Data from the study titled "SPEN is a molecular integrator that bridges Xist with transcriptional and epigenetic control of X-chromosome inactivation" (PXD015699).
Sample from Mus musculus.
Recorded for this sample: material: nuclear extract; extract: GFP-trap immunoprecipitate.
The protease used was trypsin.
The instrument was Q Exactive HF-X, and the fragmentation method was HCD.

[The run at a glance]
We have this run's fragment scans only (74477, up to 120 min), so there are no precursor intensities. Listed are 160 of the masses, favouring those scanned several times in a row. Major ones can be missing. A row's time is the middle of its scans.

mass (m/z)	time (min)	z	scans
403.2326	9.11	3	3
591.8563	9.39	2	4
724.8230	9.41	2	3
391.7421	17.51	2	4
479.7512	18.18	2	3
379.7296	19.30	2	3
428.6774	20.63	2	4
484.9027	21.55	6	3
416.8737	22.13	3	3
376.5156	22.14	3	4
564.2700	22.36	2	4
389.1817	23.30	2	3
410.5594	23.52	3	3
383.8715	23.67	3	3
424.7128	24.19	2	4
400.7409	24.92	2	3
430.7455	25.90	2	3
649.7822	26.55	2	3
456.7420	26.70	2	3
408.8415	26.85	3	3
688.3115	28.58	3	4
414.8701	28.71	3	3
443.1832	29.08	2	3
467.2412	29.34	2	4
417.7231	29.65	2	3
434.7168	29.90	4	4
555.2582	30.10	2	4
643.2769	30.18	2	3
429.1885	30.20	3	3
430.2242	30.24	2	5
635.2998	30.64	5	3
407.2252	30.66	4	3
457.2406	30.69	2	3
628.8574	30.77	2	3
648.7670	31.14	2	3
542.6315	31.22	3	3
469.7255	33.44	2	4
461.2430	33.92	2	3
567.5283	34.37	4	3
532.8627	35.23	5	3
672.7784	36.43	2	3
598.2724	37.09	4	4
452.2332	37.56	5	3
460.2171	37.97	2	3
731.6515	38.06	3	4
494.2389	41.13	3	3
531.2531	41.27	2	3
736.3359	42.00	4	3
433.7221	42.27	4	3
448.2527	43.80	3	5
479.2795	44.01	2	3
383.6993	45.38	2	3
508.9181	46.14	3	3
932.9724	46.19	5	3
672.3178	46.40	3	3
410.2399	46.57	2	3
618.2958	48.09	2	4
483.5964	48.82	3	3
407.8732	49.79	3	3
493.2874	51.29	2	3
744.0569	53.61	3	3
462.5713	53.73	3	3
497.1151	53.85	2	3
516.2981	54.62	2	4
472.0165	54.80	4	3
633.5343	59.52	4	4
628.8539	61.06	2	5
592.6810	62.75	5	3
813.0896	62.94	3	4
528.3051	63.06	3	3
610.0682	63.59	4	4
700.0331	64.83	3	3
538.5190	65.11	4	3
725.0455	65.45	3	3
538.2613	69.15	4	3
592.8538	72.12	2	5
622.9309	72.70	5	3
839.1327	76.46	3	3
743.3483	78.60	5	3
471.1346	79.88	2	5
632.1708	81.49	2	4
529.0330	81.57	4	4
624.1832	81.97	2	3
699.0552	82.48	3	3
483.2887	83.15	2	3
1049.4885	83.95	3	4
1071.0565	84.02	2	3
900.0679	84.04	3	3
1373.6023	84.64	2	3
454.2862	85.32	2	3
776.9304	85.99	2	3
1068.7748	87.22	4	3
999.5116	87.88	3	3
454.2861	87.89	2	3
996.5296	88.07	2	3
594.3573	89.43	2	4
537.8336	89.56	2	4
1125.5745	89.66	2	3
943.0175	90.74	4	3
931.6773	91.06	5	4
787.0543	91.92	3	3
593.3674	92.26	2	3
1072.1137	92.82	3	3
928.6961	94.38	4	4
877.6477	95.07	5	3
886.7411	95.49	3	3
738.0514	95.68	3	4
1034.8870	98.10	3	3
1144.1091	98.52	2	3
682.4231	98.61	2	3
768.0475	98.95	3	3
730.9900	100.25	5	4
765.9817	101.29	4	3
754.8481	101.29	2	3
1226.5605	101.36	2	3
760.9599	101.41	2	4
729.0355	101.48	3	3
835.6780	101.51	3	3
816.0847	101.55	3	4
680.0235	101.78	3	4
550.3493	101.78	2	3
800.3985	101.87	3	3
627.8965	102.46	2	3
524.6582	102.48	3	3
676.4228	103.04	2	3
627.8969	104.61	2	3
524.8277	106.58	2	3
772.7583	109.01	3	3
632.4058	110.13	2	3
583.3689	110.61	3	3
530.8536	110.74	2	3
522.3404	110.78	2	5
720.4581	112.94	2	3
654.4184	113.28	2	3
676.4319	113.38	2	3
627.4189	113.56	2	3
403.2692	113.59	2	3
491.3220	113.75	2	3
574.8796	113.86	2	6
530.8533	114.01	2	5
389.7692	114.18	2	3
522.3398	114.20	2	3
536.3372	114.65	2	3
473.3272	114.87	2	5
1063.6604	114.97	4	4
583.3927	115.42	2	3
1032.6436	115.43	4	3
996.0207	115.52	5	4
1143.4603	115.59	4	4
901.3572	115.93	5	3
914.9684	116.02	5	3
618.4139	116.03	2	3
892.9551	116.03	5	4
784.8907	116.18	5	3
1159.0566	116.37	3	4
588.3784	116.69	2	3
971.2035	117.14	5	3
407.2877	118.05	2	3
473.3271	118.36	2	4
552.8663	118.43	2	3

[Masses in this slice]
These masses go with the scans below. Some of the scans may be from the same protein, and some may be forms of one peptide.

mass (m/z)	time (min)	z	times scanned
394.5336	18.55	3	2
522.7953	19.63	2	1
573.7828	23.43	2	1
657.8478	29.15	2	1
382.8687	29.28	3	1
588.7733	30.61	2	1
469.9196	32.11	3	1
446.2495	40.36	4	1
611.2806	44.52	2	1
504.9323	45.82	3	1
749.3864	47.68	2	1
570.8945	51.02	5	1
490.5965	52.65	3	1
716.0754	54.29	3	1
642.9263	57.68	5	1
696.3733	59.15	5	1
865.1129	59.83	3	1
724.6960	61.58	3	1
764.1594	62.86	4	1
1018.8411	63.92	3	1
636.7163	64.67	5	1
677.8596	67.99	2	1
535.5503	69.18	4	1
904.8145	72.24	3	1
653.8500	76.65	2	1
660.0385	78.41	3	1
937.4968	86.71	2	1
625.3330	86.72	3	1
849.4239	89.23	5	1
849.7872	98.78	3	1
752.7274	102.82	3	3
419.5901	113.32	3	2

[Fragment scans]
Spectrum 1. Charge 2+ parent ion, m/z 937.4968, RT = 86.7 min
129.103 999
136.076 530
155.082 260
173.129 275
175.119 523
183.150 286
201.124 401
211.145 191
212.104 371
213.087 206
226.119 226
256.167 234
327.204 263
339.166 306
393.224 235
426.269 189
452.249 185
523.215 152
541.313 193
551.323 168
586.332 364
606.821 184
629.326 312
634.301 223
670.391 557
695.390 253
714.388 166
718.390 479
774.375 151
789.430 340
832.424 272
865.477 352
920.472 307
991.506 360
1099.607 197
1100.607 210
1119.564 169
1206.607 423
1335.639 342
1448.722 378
Leading candidate: LAAAVLESQAMAPLDAFR (confidence 99%)
Peak labels:
| m/z | ion |
|---|---|
| 175.119 | y1 |
| 256.167 | b3 |
| 327.204 | b4 |
| 393.224 | y3 |
| 426.269 | b5 |
| 718.390 | y6 |
| 789.430 | y7 |
| 865.477 | b9-18 |
| 920.472 | y8 |
| 991.506 | y9 |
| 1119.564 | y10 |
| 1206.607 | y11 |
| 1335.639 | y12 |
| 1448.722 | y13 |

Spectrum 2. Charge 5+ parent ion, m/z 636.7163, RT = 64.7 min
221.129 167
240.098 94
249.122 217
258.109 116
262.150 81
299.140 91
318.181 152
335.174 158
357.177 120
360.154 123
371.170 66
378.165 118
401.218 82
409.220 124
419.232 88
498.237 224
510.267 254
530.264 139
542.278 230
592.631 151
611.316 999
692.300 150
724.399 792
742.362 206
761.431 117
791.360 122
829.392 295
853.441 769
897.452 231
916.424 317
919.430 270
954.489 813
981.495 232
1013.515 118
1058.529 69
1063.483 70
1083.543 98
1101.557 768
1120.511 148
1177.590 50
Leading candidate: LRTIYNHDFKPSYGTPAPGFSSMLYGMK as its M+1 isotope (confidence 90%)
Peak labels:
| m/z | ion |
|---|---|
| 335.174 | y3 |
| 498.237 | y4 |
| 611.316 | y5 |
| 742.362 | y6 |
| 761.431 | b6 |
| 829.392 | y7 |
| 897.452 | b15^2+ |
| 916.424 | y8 |
| 981.495 | b17^2+ |
| 1013.515 | b8 |
| 1058.529 | b19^2+ |
| 1063.483 | y9 |
| 1120.511 | y10 |

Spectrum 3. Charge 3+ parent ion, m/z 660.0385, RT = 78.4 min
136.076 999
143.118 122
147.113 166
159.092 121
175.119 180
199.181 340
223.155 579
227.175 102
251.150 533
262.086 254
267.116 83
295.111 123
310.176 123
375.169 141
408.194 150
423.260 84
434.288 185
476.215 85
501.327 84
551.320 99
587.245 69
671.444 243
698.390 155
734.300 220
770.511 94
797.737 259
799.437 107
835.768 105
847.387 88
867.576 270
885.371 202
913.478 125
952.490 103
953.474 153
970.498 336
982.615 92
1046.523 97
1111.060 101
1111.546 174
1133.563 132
Leading candidate: IIKDGGPWEDPVLQAVLK (confidence 90%)
Peak labels:
| m/z | ion |
|---|---|
| 147.113 | y1 |
| 159.092 | imm(W) |
| 199.181 | a2 |
| 227.175 | b2 |
| 434.288 | y8^2+ |
| 671.444 | y6 |
| 770.511 | y7 |
| 867.576 | y8 |
| 1111.546 | b10 |
Probably co-isolated: NM(ox)LTEELYGNTFQLYK, charge 3, m/z 660.65; its peaks: b2 262.086, y2 310.176, b3 375.169, y3 423.260, b4 476.215, y4 551.320, y5 698.390, b6 734.300, y6 799.437, b7 847.387, y7 913.478, y8 970.498, y9 1133.563

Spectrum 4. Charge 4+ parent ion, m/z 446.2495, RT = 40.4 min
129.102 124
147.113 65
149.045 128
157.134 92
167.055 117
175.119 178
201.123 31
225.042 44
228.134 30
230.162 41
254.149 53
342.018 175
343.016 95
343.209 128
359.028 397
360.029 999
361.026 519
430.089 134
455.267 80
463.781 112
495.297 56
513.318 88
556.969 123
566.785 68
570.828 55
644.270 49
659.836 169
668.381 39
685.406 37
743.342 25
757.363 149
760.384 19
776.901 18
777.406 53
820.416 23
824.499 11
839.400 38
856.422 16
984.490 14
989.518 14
Leading candidate: LDRWADVQLPEKRR (confidence 99%)
Peak labels:
| m/z | ion |
|---|---|
| 175.119 | y1 |
| 201.123 | a2 |
| 230.162 | y3^2+ |
| 343.209 | y5^2+ |
| 455.267 | y7-17^2+ |
| 463.781 | y7^2+ |
| 513.318 | y8^2+ |
| 556.969 | y13^3+ |
| 570.828 | y9^2+ |
| 668.381 | y5-17 |
| 685.406 | y5 |
| 757.363 | b6 |
| 839.400 | b7-17 |
| 984.490 | b8 |

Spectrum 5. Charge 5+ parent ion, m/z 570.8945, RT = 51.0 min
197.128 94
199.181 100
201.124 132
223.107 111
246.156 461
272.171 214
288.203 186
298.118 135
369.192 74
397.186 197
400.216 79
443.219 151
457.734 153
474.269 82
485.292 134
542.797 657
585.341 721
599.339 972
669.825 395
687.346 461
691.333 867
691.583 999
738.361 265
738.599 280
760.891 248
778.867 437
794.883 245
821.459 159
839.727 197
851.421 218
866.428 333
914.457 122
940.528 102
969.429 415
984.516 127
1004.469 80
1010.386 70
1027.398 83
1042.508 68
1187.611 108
Leading candidate: RSENRVVVSGLPPSGSWQDLKDHMR (confidence 90%)
Peak labels:
| m/z | ion |
|---|---|
| 400.216 | y6^2+ |
| 443.219 | y3 |
| 457.734 | y7^2+ |
| 542.797 | b10^2+ |
| 599.339 | b11^2+ |
| 778.867 | y13^2+ |
| 914.457 | y7 |
| 940.528 | b8 |
| 1042.508 | y8 |

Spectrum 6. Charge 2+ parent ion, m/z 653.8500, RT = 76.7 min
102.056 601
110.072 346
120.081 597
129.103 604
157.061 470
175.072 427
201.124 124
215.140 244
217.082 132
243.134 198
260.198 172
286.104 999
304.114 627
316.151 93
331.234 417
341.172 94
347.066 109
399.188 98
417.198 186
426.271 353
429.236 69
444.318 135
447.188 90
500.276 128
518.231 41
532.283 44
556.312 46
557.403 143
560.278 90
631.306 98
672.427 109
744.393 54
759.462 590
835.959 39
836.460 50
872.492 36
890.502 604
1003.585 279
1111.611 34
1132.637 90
Leading candidate: SSELMSDLIALK (confidence 99%)
Peak labels:
| m/z | ion |
|---|---|
| 102.056 | imm(E) |
| 129.103 | y1-18 |
| 157.061 | b2-18 |
| 175.072 | b2 |
| 215.140 | internal EL-28 |
| 217.082 | internal SE |
| 243.134 | internal EL |
| 260.198 | y2 |
| 286.104 | b3-18 |
| 304.114 | b3 |
| 316.151 | internal SDL |
| 331.234 | y3 |
| 399.188 | b4-18 |
| 417.198 | b4 |
| 429.236 | internal SDLI |
| 444.318 | y4 |
| 447.188 | internal LMSD |
| 557.403 | y5 |
| 672.427 | y6 |
| 759.462 | y7 |
| 872.492 | y8-18 |
| 890.502 | y8 |
| 1003.585 | y9 |
| 1132.637 | y10 |

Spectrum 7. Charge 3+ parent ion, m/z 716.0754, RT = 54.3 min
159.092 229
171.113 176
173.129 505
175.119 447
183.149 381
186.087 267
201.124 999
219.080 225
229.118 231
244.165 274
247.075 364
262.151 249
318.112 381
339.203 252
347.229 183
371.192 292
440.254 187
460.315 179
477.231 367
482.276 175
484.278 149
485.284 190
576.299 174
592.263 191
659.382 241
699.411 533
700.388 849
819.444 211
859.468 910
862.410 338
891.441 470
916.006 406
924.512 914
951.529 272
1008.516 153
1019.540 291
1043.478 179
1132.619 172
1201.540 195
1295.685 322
Leading candidate: GLKPIQTIYLKDSLVSNEK (confidence 99%)
Peak labels:
| m/z | ion |
|---|---|
| 171.113 | b2 |
| 339.203 | internal PIQ |
| 440.254 | internal PIQT |
| 477.231 | y4 |
| 576.299 | y5 |
| 819.444 | y14^2+ |
| 891.441 | y8 |
| 916.006 | y16-17^2+ |
| 924.512 | y16^2+ |
| 1019.540 | y9 |
| 1132.619 | y10 |
| 1295.685 | y11 |

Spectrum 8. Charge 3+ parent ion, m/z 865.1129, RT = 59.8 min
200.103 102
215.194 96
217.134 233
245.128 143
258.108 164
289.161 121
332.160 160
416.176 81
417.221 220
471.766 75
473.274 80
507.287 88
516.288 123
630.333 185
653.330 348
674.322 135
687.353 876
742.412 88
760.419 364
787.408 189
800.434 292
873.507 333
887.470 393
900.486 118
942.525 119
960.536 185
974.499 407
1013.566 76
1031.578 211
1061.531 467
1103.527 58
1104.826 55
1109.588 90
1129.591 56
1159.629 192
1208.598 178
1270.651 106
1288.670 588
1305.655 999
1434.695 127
Leading candidate: KSVSASTVLSAQEPFSSSLGNVQNR (confidence 99%)
Peak labels:
| m/z | ion |
|---|---|
| 200.103 | internal AQ |
| 217.134 | internal PF-28 |
| 245.128 | internal PF |
| 258.108 | internal QE |
| 289.161 | y2 |
| 332.160 | internal PFS |
| 416.176 | internal SAQE |
| 417.221 | y3 |
| 471.766 | b10-18^2+ |
| 473.274 | b5 |
| 507.287 | b11-18^2+ |
| 516.288 | y4 |
| 630.333 | y5 |
| 653.330 | y12^2+ |
| 687.353 | y6 |
| 742.412 | b8-18 |
| 760.419 | b8 |
| 800.434 | y7 |
| 873.507 | b9 |
| 887.470 | y8 |
| 942.525 | b10-18 |
| 960.536 | b10 |
| 974.499 | y9 |
| 1013.566 | b11-18 |
| 1031.578 | b11 |
| 1061.531 | y10 |
| 1159.629 | b12 |
| 1208.598 | y11 |
| 1270.651 | b13-18 |
| 1288.670 | b13 |
| 1305.655 | y12 |
| 1434.695 | y13 |

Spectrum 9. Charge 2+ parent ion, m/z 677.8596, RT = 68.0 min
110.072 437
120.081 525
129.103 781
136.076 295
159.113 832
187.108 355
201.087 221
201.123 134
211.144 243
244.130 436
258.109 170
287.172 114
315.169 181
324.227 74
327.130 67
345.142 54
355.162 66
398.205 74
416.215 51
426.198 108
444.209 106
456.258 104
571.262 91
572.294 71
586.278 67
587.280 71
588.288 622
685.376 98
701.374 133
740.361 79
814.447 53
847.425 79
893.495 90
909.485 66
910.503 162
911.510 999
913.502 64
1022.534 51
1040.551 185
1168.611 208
Leading candidate: no reliable match

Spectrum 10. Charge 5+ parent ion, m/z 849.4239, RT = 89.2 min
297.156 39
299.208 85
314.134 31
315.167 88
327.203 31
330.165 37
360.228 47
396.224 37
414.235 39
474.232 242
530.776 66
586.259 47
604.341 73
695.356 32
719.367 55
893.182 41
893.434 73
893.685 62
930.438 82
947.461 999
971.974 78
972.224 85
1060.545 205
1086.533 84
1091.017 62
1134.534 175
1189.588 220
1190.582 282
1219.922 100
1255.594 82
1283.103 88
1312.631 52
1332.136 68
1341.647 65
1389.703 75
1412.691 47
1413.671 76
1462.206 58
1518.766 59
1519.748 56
Leading candidate: IFVGGLSPDTPEEKIREYFGGFGEVESIELPMDNKTNK (confidence 60%)
Peak labels:
| m/z | ion |
|---|---|
| 314.134 | internal PDT |
| 315.167 | internal GGLS |
| 327.203 | internal VGGL |
| 330.165 | internal ESI |
| 360.228 | b3 |
| 474.232 | y8^2+ |
| 530.776 | y9^2+ |
| 604.341 | y5 |
| 695.356 | y12^2+ |
| 719.367 | y6 |
| 893.434 | y16-18^2+ |
| 930.438 | y8-17 |
| 947.461 | y8 |
| 1060.545 | y9 |
| 1189.588 | y10 |
| 1190.582 | y31^3+ |
| 1389.703 | y12 |
| 1462.206 | b27-18^2+ |

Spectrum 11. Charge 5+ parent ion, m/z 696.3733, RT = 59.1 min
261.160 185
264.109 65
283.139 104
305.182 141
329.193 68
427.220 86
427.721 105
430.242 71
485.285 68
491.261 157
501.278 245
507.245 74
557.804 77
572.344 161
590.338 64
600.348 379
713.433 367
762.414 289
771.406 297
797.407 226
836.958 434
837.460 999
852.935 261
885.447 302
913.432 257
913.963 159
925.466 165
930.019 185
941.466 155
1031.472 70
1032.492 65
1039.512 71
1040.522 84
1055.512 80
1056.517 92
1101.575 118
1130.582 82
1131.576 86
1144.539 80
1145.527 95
Leading candidate: unidentified

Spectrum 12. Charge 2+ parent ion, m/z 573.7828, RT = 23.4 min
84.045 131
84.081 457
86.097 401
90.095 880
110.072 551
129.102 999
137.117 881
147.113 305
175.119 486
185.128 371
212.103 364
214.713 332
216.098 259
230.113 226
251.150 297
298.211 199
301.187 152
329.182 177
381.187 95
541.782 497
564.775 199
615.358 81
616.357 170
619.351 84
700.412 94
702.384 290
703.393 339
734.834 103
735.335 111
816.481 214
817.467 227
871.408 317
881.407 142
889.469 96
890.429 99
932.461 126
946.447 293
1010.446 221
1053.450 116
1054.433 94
Leading candidate: K(+8)EDM(ox)TYAVR(+10) (confidence 90%)
Peak labels:
| m/z | ion |
|---|---|
| 84.045 | imm(E-18) |
| 185.128 | y1 |
| 381.187 | b3 |
| 541.782 | p-64^2+ |
| 564.775 | p-18^2+ |
| 619.351 | y5 |
| 702.384 | y6-64 |
| 881.407 | y7 |
| 946.447 | y8-64 |
| 1010.446 | y8 |

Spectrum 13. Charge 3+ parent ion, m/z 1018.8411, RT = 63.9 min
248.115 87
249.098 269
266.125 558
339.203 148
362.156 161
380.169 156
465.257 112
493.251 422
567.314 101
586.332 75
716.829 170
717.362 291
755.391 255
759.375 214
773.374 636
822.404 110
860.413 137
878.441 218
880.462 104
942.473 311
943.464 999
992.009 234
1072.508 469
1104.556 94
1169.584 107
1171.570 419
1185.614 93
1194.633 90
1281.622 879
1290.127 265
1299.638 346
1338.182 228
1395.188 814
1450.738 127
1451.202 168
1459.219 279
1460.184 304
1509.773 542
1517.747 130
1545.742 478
Leading candidate: HQNLPQEREGEGGLPLQVEPEWRNEL (confidence 90%)
Peak labels:
| m/z | ion |
|---|---|
| 248.115 | b2-18 |
| 249.098 | b2-17 |
| 266.125 | b2 |
| 339.203 | internal LPQ |
| 362.156 | b3-18 |
| 380.169 | b3 |
| 465.257 | a4 |
| 493.251 | b4 |
| 567.314 | internal PLQVE |
| 716.829 | b13^2+ |
| 717.362 | y5 |
| 755.391 | y12^2+ |
| 773.374 | b14^2+ |
| 878.441 | b16^2+ |
| 942.473 | b17^2+ |
| 943.464 | y7 |
| 992.009 | b18^2+ |
| 1072.508 | y8 |
| 1104.556 | y19^2+ |
| 1169.584 | b21^2+ |
| 1171.570 | y9 |
| 1281.622 | y22^2+ |
| 1299.638 | y10 |
| 1338.182 | y23^2+ |
| 1395.188 | y24^2+ |
| 1459.219 | y25^2+ |
| 1509.773 | y12 |
| 1517.747 | a14 |
| 1545.742 | b14 |

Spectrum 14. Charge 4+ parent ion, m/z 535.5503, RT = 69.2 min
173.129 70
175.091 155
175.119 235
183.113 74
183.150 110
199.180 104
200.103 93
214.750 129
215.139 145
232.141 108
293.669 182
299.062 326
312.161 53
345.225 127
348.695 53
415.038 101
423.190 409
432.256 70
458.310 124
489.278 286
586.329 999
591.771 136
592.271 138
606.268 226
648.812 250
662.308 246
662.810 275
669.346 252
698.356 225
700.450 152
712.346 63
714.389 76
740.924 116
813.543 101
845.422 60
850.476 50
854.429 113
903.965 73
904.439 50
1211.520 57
Leading candidate: LEKNSSPLNDDLLNKLIGR (confidence 90%)
Peak labels:
| m/z | ion |
|---|---|
| 175.119 | y1 |
| 215.139 | a2 |
| 232.141 | y2 |
| 345.225 | y3 |
| 458.310 | y4 |
| 700.450 | y6 |
| 740.924 | y13^2+ |
| 813.543 | y7 |

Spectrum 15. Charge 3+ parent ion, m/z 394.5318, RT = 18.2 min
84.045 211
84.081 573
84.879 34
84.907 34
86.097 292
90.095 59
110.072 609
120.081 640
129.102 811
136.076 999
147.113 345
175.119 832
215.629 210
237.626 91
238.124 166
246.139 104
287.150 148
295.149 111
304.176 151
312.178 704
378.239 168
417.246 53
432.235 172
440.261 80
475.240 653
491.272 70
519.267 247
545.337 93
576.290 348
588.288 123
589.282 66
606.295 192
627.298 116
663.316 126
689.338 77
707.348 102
Leading candidate: FRQSSTYHR (confidence 99%)
Peak labels:
| m/z | ion |
|---|---|
| 84.045 | imm(Q-17) |
| 110.072 | imm(H) |
| 120.081 | imm(F) |
| 136.076 | imm(Y) |
| 175.119 | y1 |
| 238.124 | y3^2+ |
| 287.150 | b2-17 |
| 295.149 | y2-17 |
| 304.176 | b2 |
| 312.178 | y2 |
| 432.235 | b3 |
| 475.240 | y3 |
| 491.272 | a4 |
| 519.267 | b4 |
| 576.290 | y4 |
| 588.288 | b5-18 |
| 606.295 | b5 |
| 663.316 | y5 |
| 689.338 | b6-18 |
| 707.348 | b6 |

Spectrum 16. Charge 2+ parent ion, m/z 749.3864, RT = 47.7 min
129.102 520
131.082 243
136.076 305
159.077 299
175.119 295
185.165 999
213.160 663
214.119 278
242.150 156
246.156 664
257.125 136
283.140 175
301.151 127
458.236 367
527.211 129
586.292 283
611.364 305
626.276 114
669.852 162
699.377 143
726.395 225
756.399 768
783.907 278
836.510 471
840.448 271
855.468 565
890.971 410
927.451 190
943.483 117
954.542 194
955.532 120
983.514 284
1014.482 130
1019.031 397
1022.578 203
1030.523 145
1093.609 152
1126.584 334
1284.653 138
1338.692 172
Leading candidate: VNSAGDVVGLQPDAR (confidence 99%)
Peak labels:
| m/z | ion |
|---|---|
| 175.119 | y1 |
| 214.119 | b2 |
| 246.156 | y2 |
| 283.140 | b3-18 |
| 301.151 | b3 |
| 458.236 | y4 |
| 527.211 | b6-17 |
| 586.292 | y5 |
| 626.276 | b7-17 |
| 699.377 | y6 |
| 756.399 | y7 |
| 855.468 | y8 |
| 954.542 | y9 |
| 1126.584 | y11 |
| 1284.653 | y13 |

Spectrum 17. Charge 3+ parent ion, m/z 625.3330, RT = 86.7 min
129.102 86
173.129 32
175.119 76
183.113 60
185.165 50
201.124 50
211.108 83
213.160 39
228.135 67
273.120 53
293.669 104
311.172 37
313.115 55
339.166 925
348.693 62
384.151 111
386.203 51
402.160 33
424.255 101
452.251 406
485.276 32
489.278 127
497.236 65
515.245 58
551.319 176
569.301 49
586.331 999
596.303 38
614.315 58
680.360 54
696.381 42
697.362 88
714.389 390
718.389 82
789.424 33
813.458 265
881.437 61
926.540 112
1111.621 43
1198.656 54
The same neutral mass as scan 1, in a different charge state and at about the same time. Recurring here: scan 1's y1, y6 and y7.
Leading candidate: LAAAVLESQAMAPLDAFR (confidence 60%)
Peak labels:
| m/z | ion |
|---|---|
| 175.119 | y1 |
| 311.172 | y5^2+ |
| 718.389 | y6 |
| 789.424 | y7 |

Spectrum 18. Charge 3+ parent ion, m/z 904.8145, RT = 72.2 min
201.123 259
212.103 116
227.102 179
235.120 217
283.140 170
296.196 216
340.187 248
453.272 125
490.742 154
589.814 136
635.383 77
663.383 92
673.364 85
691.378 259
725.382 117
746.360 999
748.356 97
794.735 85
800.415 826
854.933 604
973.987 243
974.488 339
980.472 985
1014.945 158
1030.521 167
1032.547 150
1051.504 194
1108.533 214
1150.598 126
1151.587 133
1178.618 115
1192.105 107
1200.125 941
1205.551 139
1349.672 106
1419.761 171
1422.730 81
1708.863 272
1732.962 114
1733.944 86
Leading candidate: ISIPELLTHPYVQIQPHPGSQMAR (confidence 90%)
Peak labels:
| m/z | ion |
|---|---|
| 201.123 | b2 |
| 227.102 | internal PE |
| 235.120 | internal HP |
| 296.196 | b3-18 |
| 340.187 | internal IPE |
| 453.272 | internal IPEL |
| 490.742 | y9^2+ |
| 691.378 | internal PELLTH |
| 746.360 | y7 |
| 800.415 | y21^3+ |
| 854.933 | y15^2+ |
| 973.987 | y17^2+ |
| 974.488 | y17^2+ isotope |
| 980.472 | y9 |
| 1030.521 | y18^2+ |
| 1108.533 | y10 |
| 1151.587 | y20^2+ |
| 1200.125 | y21^2+ |
| 1349.672 | y12 |
| 1708.863 | y15 |
| 1732.962 | b15 |

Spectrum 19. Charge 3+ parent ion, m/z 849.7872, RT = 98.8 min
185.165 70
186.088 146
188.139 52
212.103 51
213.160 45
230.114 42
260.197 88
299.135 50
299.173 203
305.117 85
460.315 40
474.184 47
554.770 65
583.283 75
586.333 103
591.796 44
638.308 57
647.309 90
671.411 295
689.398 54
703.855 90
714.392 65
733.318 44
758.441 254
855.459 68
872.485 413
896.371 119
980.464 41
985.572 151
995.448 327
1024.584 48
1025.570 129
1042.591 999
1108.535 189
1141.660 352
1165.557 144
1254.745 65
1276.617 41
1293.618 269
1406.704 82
Leading candidate: GATDEMKYVLGQLVGLNSPNSILK (confidence 99%)
Peak labels:
| m/z | ion |
|---|---|
| 185.165 | internal VL-28 |
| 186.088 | internal GQ |
| 212.103 | b3-18 |
| 213.160 | internal VL |
| 230.114 | b3 |
| 260.197 | y2 |
| 299.135 | internal NSP |
| 299.173 | internal LGQ |
| 460.315 | y4 |
| 474.184 | b5 |
| 554.770 | b10^2+ |
| 583.283 | b11^2+ |
| 638.308 | b12-18^2+ |
| 647.309 | b12^2+ |
| 671.411 | y6 |
| 703.855 | b13^2+ |
| 733.318 | b7 |
| 758.441 | y7 |
| 855.459 | y8-17 |
| 872.485 | y8 |
| 985.572 | y9 |
| 995.448 | b9 |
| 1024.584 | y10-18 |
| 1025.570 | y10-17 |
| 1042.591 | y10 |
| 1108.535 | b10 |
| 1141.660 | y11 |
| 1165.557 | b11 |
| 1254.745 | y12 |
| 1293.618 | b12 |
| 1406.704 | b13 |

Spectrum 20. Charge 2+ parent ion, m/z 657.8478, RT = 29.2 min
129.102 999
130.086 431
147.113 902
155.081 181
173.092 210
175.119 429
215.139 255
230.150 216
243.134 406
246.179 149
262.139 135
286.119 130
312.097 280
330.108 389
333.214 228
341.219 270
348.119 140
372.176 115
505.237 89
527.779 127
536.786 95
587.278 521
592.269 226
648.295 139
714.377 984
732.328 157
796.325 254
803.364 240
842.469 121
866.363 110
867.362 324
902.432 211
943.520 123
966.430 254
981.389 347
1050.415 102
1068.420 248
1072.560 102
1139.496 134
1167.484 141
Leading candidate: LEETKPEIAER (confidence 99%)
Peak labels:
| m/z | ion |
|---|---|
| 175.119 | y1 |
| 215.139 | a2 |
| 243.134 | b2 |
| 372.176 | b3 |
| 527.779 | y9-18^2+ |
| 536.786 | y9^2+ |
| 714.377 | y6 |
| 842.469 | y7 |
| 943.520 | y8 |
| 1072.560 | y9 |

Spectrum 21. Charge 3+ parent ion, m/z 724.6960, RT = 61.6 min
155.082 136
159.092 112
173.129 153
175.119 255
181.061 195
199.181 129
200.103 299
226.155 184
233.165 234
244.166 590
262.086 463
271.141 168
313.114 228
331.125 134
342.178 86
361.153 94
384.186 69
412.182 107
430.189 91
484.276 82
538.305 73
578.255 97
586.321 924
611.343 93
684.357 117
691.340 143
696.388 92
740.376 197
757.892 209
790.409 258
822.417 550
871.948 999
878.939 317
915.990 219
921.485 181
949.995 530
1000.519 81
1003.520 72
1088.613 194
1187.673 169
Leading candidate: DGTGVVEFVRKEDMTYAVR (confidence 99%)
Peak labels:
| m/z | ion |
|---|---|
| 175.119 | y1 |
| 313.114 | b4-18 |
| 331.125 | b4 |
| 412.182 | b5-18 |
| 684.357 | y11^2+ |
| 740.376 | y6 |
| 757.892 | y12^2+ |
| 822.417 | y13^2+ |
| 871.948 | y14^2+ |
| 921.485 | y15^2+ |
| 949.995 | y16^2+ |
| 1000.519 | y17^2+ |

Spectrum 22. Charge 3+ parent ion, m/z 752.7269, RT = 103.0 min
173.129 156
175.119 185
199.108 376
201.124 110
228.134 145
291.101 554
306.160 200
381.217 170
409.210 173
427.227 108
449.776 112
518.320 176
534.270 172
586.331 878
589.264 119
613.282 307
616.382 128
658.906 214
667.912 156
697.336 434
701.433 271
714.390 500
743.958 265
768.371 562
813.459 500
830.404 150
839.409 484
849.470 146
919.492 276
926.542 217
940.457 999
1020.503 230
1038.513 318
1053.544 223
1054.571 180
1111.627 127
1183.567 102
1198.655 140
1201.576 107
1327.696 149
Leading candidate: not identified

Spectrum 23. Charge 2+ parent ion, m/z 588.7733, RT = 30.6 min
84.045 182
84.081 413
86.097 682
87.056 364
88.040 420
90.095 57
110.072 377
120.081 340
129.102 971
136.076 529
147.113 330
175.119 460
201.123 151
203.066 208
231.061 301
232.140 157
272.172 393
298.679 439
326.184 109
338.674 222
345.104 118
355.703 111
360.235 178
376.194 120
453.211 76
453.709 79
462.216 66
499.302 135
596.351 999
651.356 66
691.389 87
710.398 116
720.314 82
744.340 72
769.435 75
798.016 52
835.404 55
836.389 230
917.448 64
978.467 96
Leading candidate: not identified

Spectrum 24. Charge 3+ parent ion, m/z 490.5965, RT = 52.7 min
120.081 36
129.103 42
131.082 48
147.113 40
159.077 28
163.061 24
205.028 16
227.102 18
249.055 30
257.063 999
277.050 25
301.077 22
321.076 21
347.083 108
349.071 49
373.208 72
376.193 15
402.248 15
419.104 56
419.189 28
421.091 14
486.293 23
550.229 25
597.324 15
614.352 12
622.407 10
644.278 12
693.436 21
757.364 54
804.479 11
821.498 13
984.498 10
Against scan 4, this peptide measures about 312.20 Da lighter. Shared peaks include scan 4's b6 and b8. Shifted by that mass: scan 4's y5 to 373.208 (y3 here).
Leading candidate: LDRWADVQLPEK (confidence 90%)
Peak labels:
| m/z | ion |
|---|---|
| 129.103 | y1-18 |
| 147.113 | y1 |
| 373.208 | y3 |
| 486.293 | y4 |
| 597.324 | y5-17 |
| 614.352 | y5 |
| 757.364 | b6 |
| 984.498 | b8 |

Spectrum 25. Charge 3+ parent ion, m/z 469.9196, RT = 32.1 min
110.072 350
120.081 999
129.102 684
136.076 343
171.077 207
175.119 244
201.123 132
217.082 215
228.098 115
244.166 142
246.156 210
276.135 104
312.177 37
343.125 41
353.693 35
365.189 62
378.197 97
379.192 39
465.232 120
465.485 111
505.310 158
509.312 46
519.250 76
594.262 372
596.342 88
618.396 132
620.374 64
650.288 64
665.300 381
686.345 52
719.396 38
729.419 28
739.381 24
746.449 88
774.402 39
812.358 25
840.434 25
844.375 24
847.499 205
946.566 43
Leading candidate: TDSSAVTQLTTRK (confidence 99%)
Peak labels:
| m/z | ion |
|---|---|
| 129.102 | y1-18 |
| 217.082 | b2 |
| 505.310 | y4 |
| 509.312 | y9^2+ |
| 596.342 | y11^2+ |
| 618.396 | y5 |
| 729.419 | y6-17 |
| 746.449 | y6 |
| 847.499 | y7 |
| 946.566 | y8 |

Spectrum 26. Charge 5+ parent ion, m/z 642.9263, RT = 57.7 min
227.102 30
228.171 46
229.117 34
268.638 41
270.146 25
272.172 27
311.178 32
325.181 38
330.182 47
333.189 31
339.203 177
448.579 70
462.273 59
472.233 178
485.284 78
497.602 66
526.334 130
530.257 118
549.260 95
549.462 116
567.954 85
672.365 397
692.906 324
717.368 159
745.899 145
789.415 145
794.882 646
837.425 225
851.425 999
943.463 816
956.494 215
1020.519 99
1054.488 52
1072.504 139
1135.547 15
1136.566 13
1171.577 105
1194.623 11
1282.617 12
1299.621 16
Against scan 13, the neutral mass is about 156.09 Da heavier. Shared peaks include scan 13's y5, y7, y8, y9 and y10. Shifted by that mass, divided by the ion's charge: scan 13's b13^2+ to 794.882 (b14^2+ here), b14^2+ to 851.425 (b15^2+ here), b16^2+ to 956.494 (b17^2+ here), b17^2+ to 1020.519 (b18^2+ here).
Leading candidate: RHQNLPQEREGEGGLPLQVEPEWRNEL (confidence 90%)
Peak labels:
| m/z | ion |
|---|---|
| 227.102 | internal EP |
| 229.117 | internal VE |
| 268.638 | b4^2+ |
| 325.181 | b5^2+ |
| 339.203 | internal LPQ |
| 472.233 | y7^2+ |
| 530.257 | b14^3+ |
| 567.954 | b15^3+ |
| 717.368 | y5 |
| 794.882 | b14^2+ |
| 851.425 | b15^2+ |
| 943.463 | y7 |
| 956.494 | b17^2+ |
| 1020.519 | b18^2+ |
| 1054.488 | y8-18 |
| 1072.504 | y8 |
| 1171.577 | y9 |
| 1282.617 | y10-17 |
| 1299.621 | y10 |

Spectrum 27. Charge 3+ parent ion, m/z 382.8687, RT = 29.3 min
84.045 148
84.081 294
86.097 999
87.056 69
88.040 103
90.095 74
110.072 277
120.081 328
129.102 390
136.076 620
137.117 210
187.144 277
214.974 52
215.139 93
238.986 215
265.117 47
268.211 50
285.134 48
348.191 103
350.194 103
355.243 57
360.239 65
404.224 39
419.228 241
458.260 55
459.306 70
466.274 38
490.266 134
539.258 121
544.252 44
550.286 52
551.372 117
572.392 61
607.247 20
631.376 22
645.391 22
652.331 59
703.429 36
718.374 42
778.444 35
Leading candidate: YEK(+8)DIAAYR(+10) (confidence 70%)
Peak labels:
| m/z | ion |
|---|---|
| 84.045 | imm(E-18) |
| 86.097 | imm(L/I) |
| 88.040 | imm(D) |
| 136.076 | imm(Y) |
| 265.117 | a2 |
| 348.191 | y2 |
| 419.228 | y3 |
| 490.266 | y4 |
| 544.252 | b4 |
| 718.374 | y6 |

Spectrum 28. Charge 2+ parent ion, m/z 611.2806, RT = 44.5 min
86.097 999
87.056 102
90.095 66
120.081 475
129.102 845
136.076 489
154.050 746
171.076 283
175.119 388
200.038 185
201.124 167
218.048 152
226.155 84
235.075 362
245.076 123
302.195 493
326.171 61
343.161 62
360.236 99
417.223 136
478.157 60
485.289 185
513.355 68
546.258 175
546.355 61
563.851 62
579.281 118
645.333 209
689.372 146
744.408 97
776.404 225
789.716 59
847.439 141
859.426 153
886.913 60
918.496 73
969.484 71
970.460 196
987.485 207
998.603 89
Leading candidate: SM(ox)QDVVEDFK(+8) (confidence 99%)
Peak labels:
| m/z | ion |
|---|---|
| 120.081 | imm(F) |
| 171.076 | b2-64 |
| 235.075 | b2 |
| 302.195 | y2 |
| 343.161 | internal QDV |
| 417.223 | y3 |
| 478.157 | b4 |
| 546.258 | y4 |
| 579.281 | p-64^2+ |
| 645.333 | y5 |
| 744.408 | y6 |
| 859.426 | y7 |
| 969.484 | y8-18 |
| 970.460 | y8-17 |
| 987.485 | y8 |

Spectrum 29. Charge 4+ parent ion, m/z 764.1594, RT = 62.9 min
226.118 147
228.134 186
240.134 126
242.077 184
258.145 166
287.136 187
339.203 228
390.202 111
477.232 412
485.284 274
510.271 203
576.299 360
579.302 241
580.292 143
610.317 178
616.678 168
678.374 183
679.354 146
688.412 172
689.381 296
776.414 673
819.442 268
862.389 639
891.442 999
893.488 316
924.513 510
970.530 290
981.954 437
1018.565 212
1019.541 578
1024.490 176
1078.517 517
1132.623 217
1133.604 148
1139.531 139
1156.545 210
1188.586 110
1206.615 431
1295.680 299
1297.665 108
Relative to scan 7, this peptide measures about 907.40 Da heavier. Recurring here: that scan's y4, y5, y8, y9, y10, y11, y14^2+ and y16^2+. Shifted by that mass: scan 7's b2 to 1078.517 (b10 here).
Leading candidate: GSDSYELRGLKPIQTIYLKDSLVSNEK (confidence 99%)
Peak labels:
| m/z | ion |
|---|---|
| 242.077 | b3-18 |
| 258.145 | y2-18 |
| 339.203 | internal PIQ |
| 390.202 | y3 |
| 477.232 | y4 |
| 510.271 | y9^2+ |
| 576.299 | y5 |
| 616.678 | y16^3+ |
| 689.381 | y6 |
| 776.414 | y7 |
| 819.442 | y14^2+ |
| 891.442 | y8 |
| 924.513 | y16^2+ |
| 970.530 | y25^3+ |
| 1019.541 | y9 |
| 1078.517 | b10 |
| 1132.623 | y10 |
| 1188.586 | b11-18 |
| 1206.615 | b11 |
| 1295.680 | y11 |

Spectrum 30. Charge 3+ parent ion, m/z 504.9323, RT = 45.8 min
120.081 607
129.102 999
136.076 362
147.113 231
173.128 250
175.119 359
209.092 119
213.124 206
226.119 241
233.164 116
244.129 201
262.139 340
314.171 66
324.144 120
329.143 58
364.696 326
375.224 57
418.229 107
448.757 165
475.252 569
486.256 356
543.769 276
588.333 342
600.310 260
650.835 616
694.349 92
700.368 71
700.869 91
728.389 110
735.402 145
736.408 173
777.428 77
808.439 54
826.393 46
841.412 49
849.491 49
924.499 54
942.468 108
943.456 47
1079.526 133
Leading candidate: (ac)-AVTLDKDAYYRR (confidence 99%)
Peak labels:
| m/z | ion |
|---|---|
| 136.076 | imm(Y) |
| 175.119 | y1 |
| 213.124 | b2 |
| 314.171 | b3 |
| 364.696 | y5^2+ |
| 486.256 | y7^2+ |
| 543.769 | y8^2+ |
| 600.310 | y9^2+ |
| 650.835 | y10^2+ |
| 700.368 | y11^2+ |
| 700.869 | y11^2+ isotope |
| 728.389 | y5 |
Probably co-isolated: DKYKQIFLGGVDK, charge 3, m/z 504.28; its peaks: y1 147.113, b2 244.129, y2 262.139, y4 418.229, y5 475.252, y6 588.333, y7 735.402

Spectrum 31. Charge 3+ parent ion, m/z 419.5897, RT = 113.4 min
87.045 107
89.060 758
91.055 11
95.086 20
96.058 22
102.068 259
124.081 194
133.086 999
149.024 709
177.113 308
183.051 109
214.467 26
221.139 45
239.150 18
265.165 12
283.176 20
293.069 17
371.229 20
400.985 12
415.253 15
Leading candidate: no peptide assigned

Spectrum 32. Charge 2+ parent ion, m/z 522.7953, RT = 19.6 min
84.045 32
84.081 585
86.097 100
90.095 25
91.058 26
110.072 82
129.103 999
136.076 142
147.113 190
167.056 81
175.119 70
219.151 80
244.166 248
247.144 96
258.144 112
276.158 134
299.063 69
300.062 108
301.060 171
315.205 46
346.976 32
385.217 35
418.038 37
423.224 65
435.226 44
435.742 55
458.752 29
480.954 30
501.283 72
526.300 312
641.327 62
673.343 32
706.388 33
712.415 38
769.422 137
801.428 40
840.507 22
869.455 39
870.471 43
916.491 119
Leading candidate: KFKDPNAPK (confidence 99%)
Peak labels:
| m/z | ion |
|---|---|
| 84.081 | imm(K-17) |
| 129.103 | y1-18 |
| 147.113 | y1 |
| 244.166 | y2 |
| 315.205 | y3 |
| 385.217 | y7^2+ |
| 458.752 | y8^2+ |
| 501.283 | b4-18 |
| 526.300 | y5 |
| 641.327 | y6 |
| 769.422 | y7 |
| 801.428 | b7 |
| 916.491 | y8 |

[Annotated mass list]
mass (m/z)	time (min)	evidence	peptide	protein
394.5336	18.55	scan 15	FRQSSTYHR	Zscan4c (or a close relative)
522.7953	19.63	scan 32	KFKDPNAPK	Hmgb1
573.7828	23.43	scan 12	K(+8)EDM(ox)TYAVR(+10)	Srsf1
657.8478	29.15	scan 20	LEETKPEIAER	Ttk
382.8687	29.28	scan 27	YEK(+8)DIAAYR(+10) (uncertain)	Hmgb1 (or a close relative), if the peptide is right
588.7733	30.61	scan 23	unknown	-
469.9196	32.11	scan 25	TDSSAVTQLTTRK	a variant or close relative of Ttk
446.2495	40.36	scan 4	LDRWADVQLPEKRR	Mov10
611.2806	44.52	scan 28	SM(ox)QDVVEDFK(+8)	-
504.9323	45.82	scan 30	(ac)-AVTLDKDAYYRR	Supt16h
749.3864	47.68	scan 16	VNSAGDVVGLQPDAR	Rapgef3
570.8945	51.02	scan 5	RSENRVVVSGLPPSGSWQDLKDHMR	Srsf1
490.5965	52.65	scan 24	LDRWADVQLPEK	Mov10
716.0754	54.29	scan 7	GLKPIQTIYLKDSLVSNEK	Ttk
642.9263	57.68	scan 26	RHQNLPQEREGEGGLPLQVEPEWRNEL	Mov10
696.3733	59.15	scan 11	unknown	-
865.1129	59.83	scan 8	KSVSASTVLSAQEPFSSSLGNVQNR	Ttk
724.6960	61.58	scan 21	DGTGVVEFVRKEDMTYAVR	Srsf1
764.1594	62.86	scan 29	GSDSYELRGLKPIQTIYLKDSLVSNEK	Ttk
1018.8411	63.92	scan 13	HQNLPQEREGEGGLPLQVEPEWRNEL	Mov10
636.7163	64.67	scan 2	LRTIYNHDFKPSYGTPAPGFSSMLYGMK as its M+1 isotope	Mov10
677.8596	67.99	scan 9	unknown	-
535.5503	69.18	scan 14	LEKNSSPLNDDLLNKLIGR	Ttk
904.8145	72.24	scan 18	ISIPELLTHPYVQIQPHPGSQMAR	Ttk
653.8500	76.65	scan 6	SSELMSDLIALK	Ttk
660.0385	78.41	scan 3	IIKDGGPWEDPVLQAVLK	Znf654
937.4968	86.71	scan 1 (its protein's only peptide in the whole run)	LAAAVLESQAMAPLDAFR	Prdm14 (rests on one peptide)
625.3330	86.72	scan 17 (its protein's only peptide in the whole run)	LAAAVLESQAMAPLDAFR (uncertain)	Prdm14, if the peptide is right (rests on one peptide)
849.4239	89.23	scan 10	IFVGGLSPDTPEEKIREYFGGFGEVESIELPMDNKTNK (uncertain)	Hnrnpd, if the peptide is right
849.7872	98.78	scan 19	GATDEMKYVLGQLVGLNSPNSILK	Ttk
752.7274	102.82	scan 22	unknown	-
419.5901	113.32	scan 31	unknown	-

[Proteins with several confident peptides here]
- Scans 2, 4, 13, 24 and 26: 5 peptides of Putative helicase MOV-10 (Mov10, P23249). These scans cover residues 35-62, 79-92 and 978-1004 of its 1004 residues.
- Scans 5, 12 and 21: 3 peptides of Serine/arginine-rich splicing factor 1 (Srsf1, Q6PDM2). These scans cover residues 118-142 and 155-173 of its 248 residues.
- Scans 6, 7, 8, 14, 18, 19, 20, 25 and 29: 9 peptides of Dual specificity protein kinase TTK (Ttk, P35761) or of its close relatives.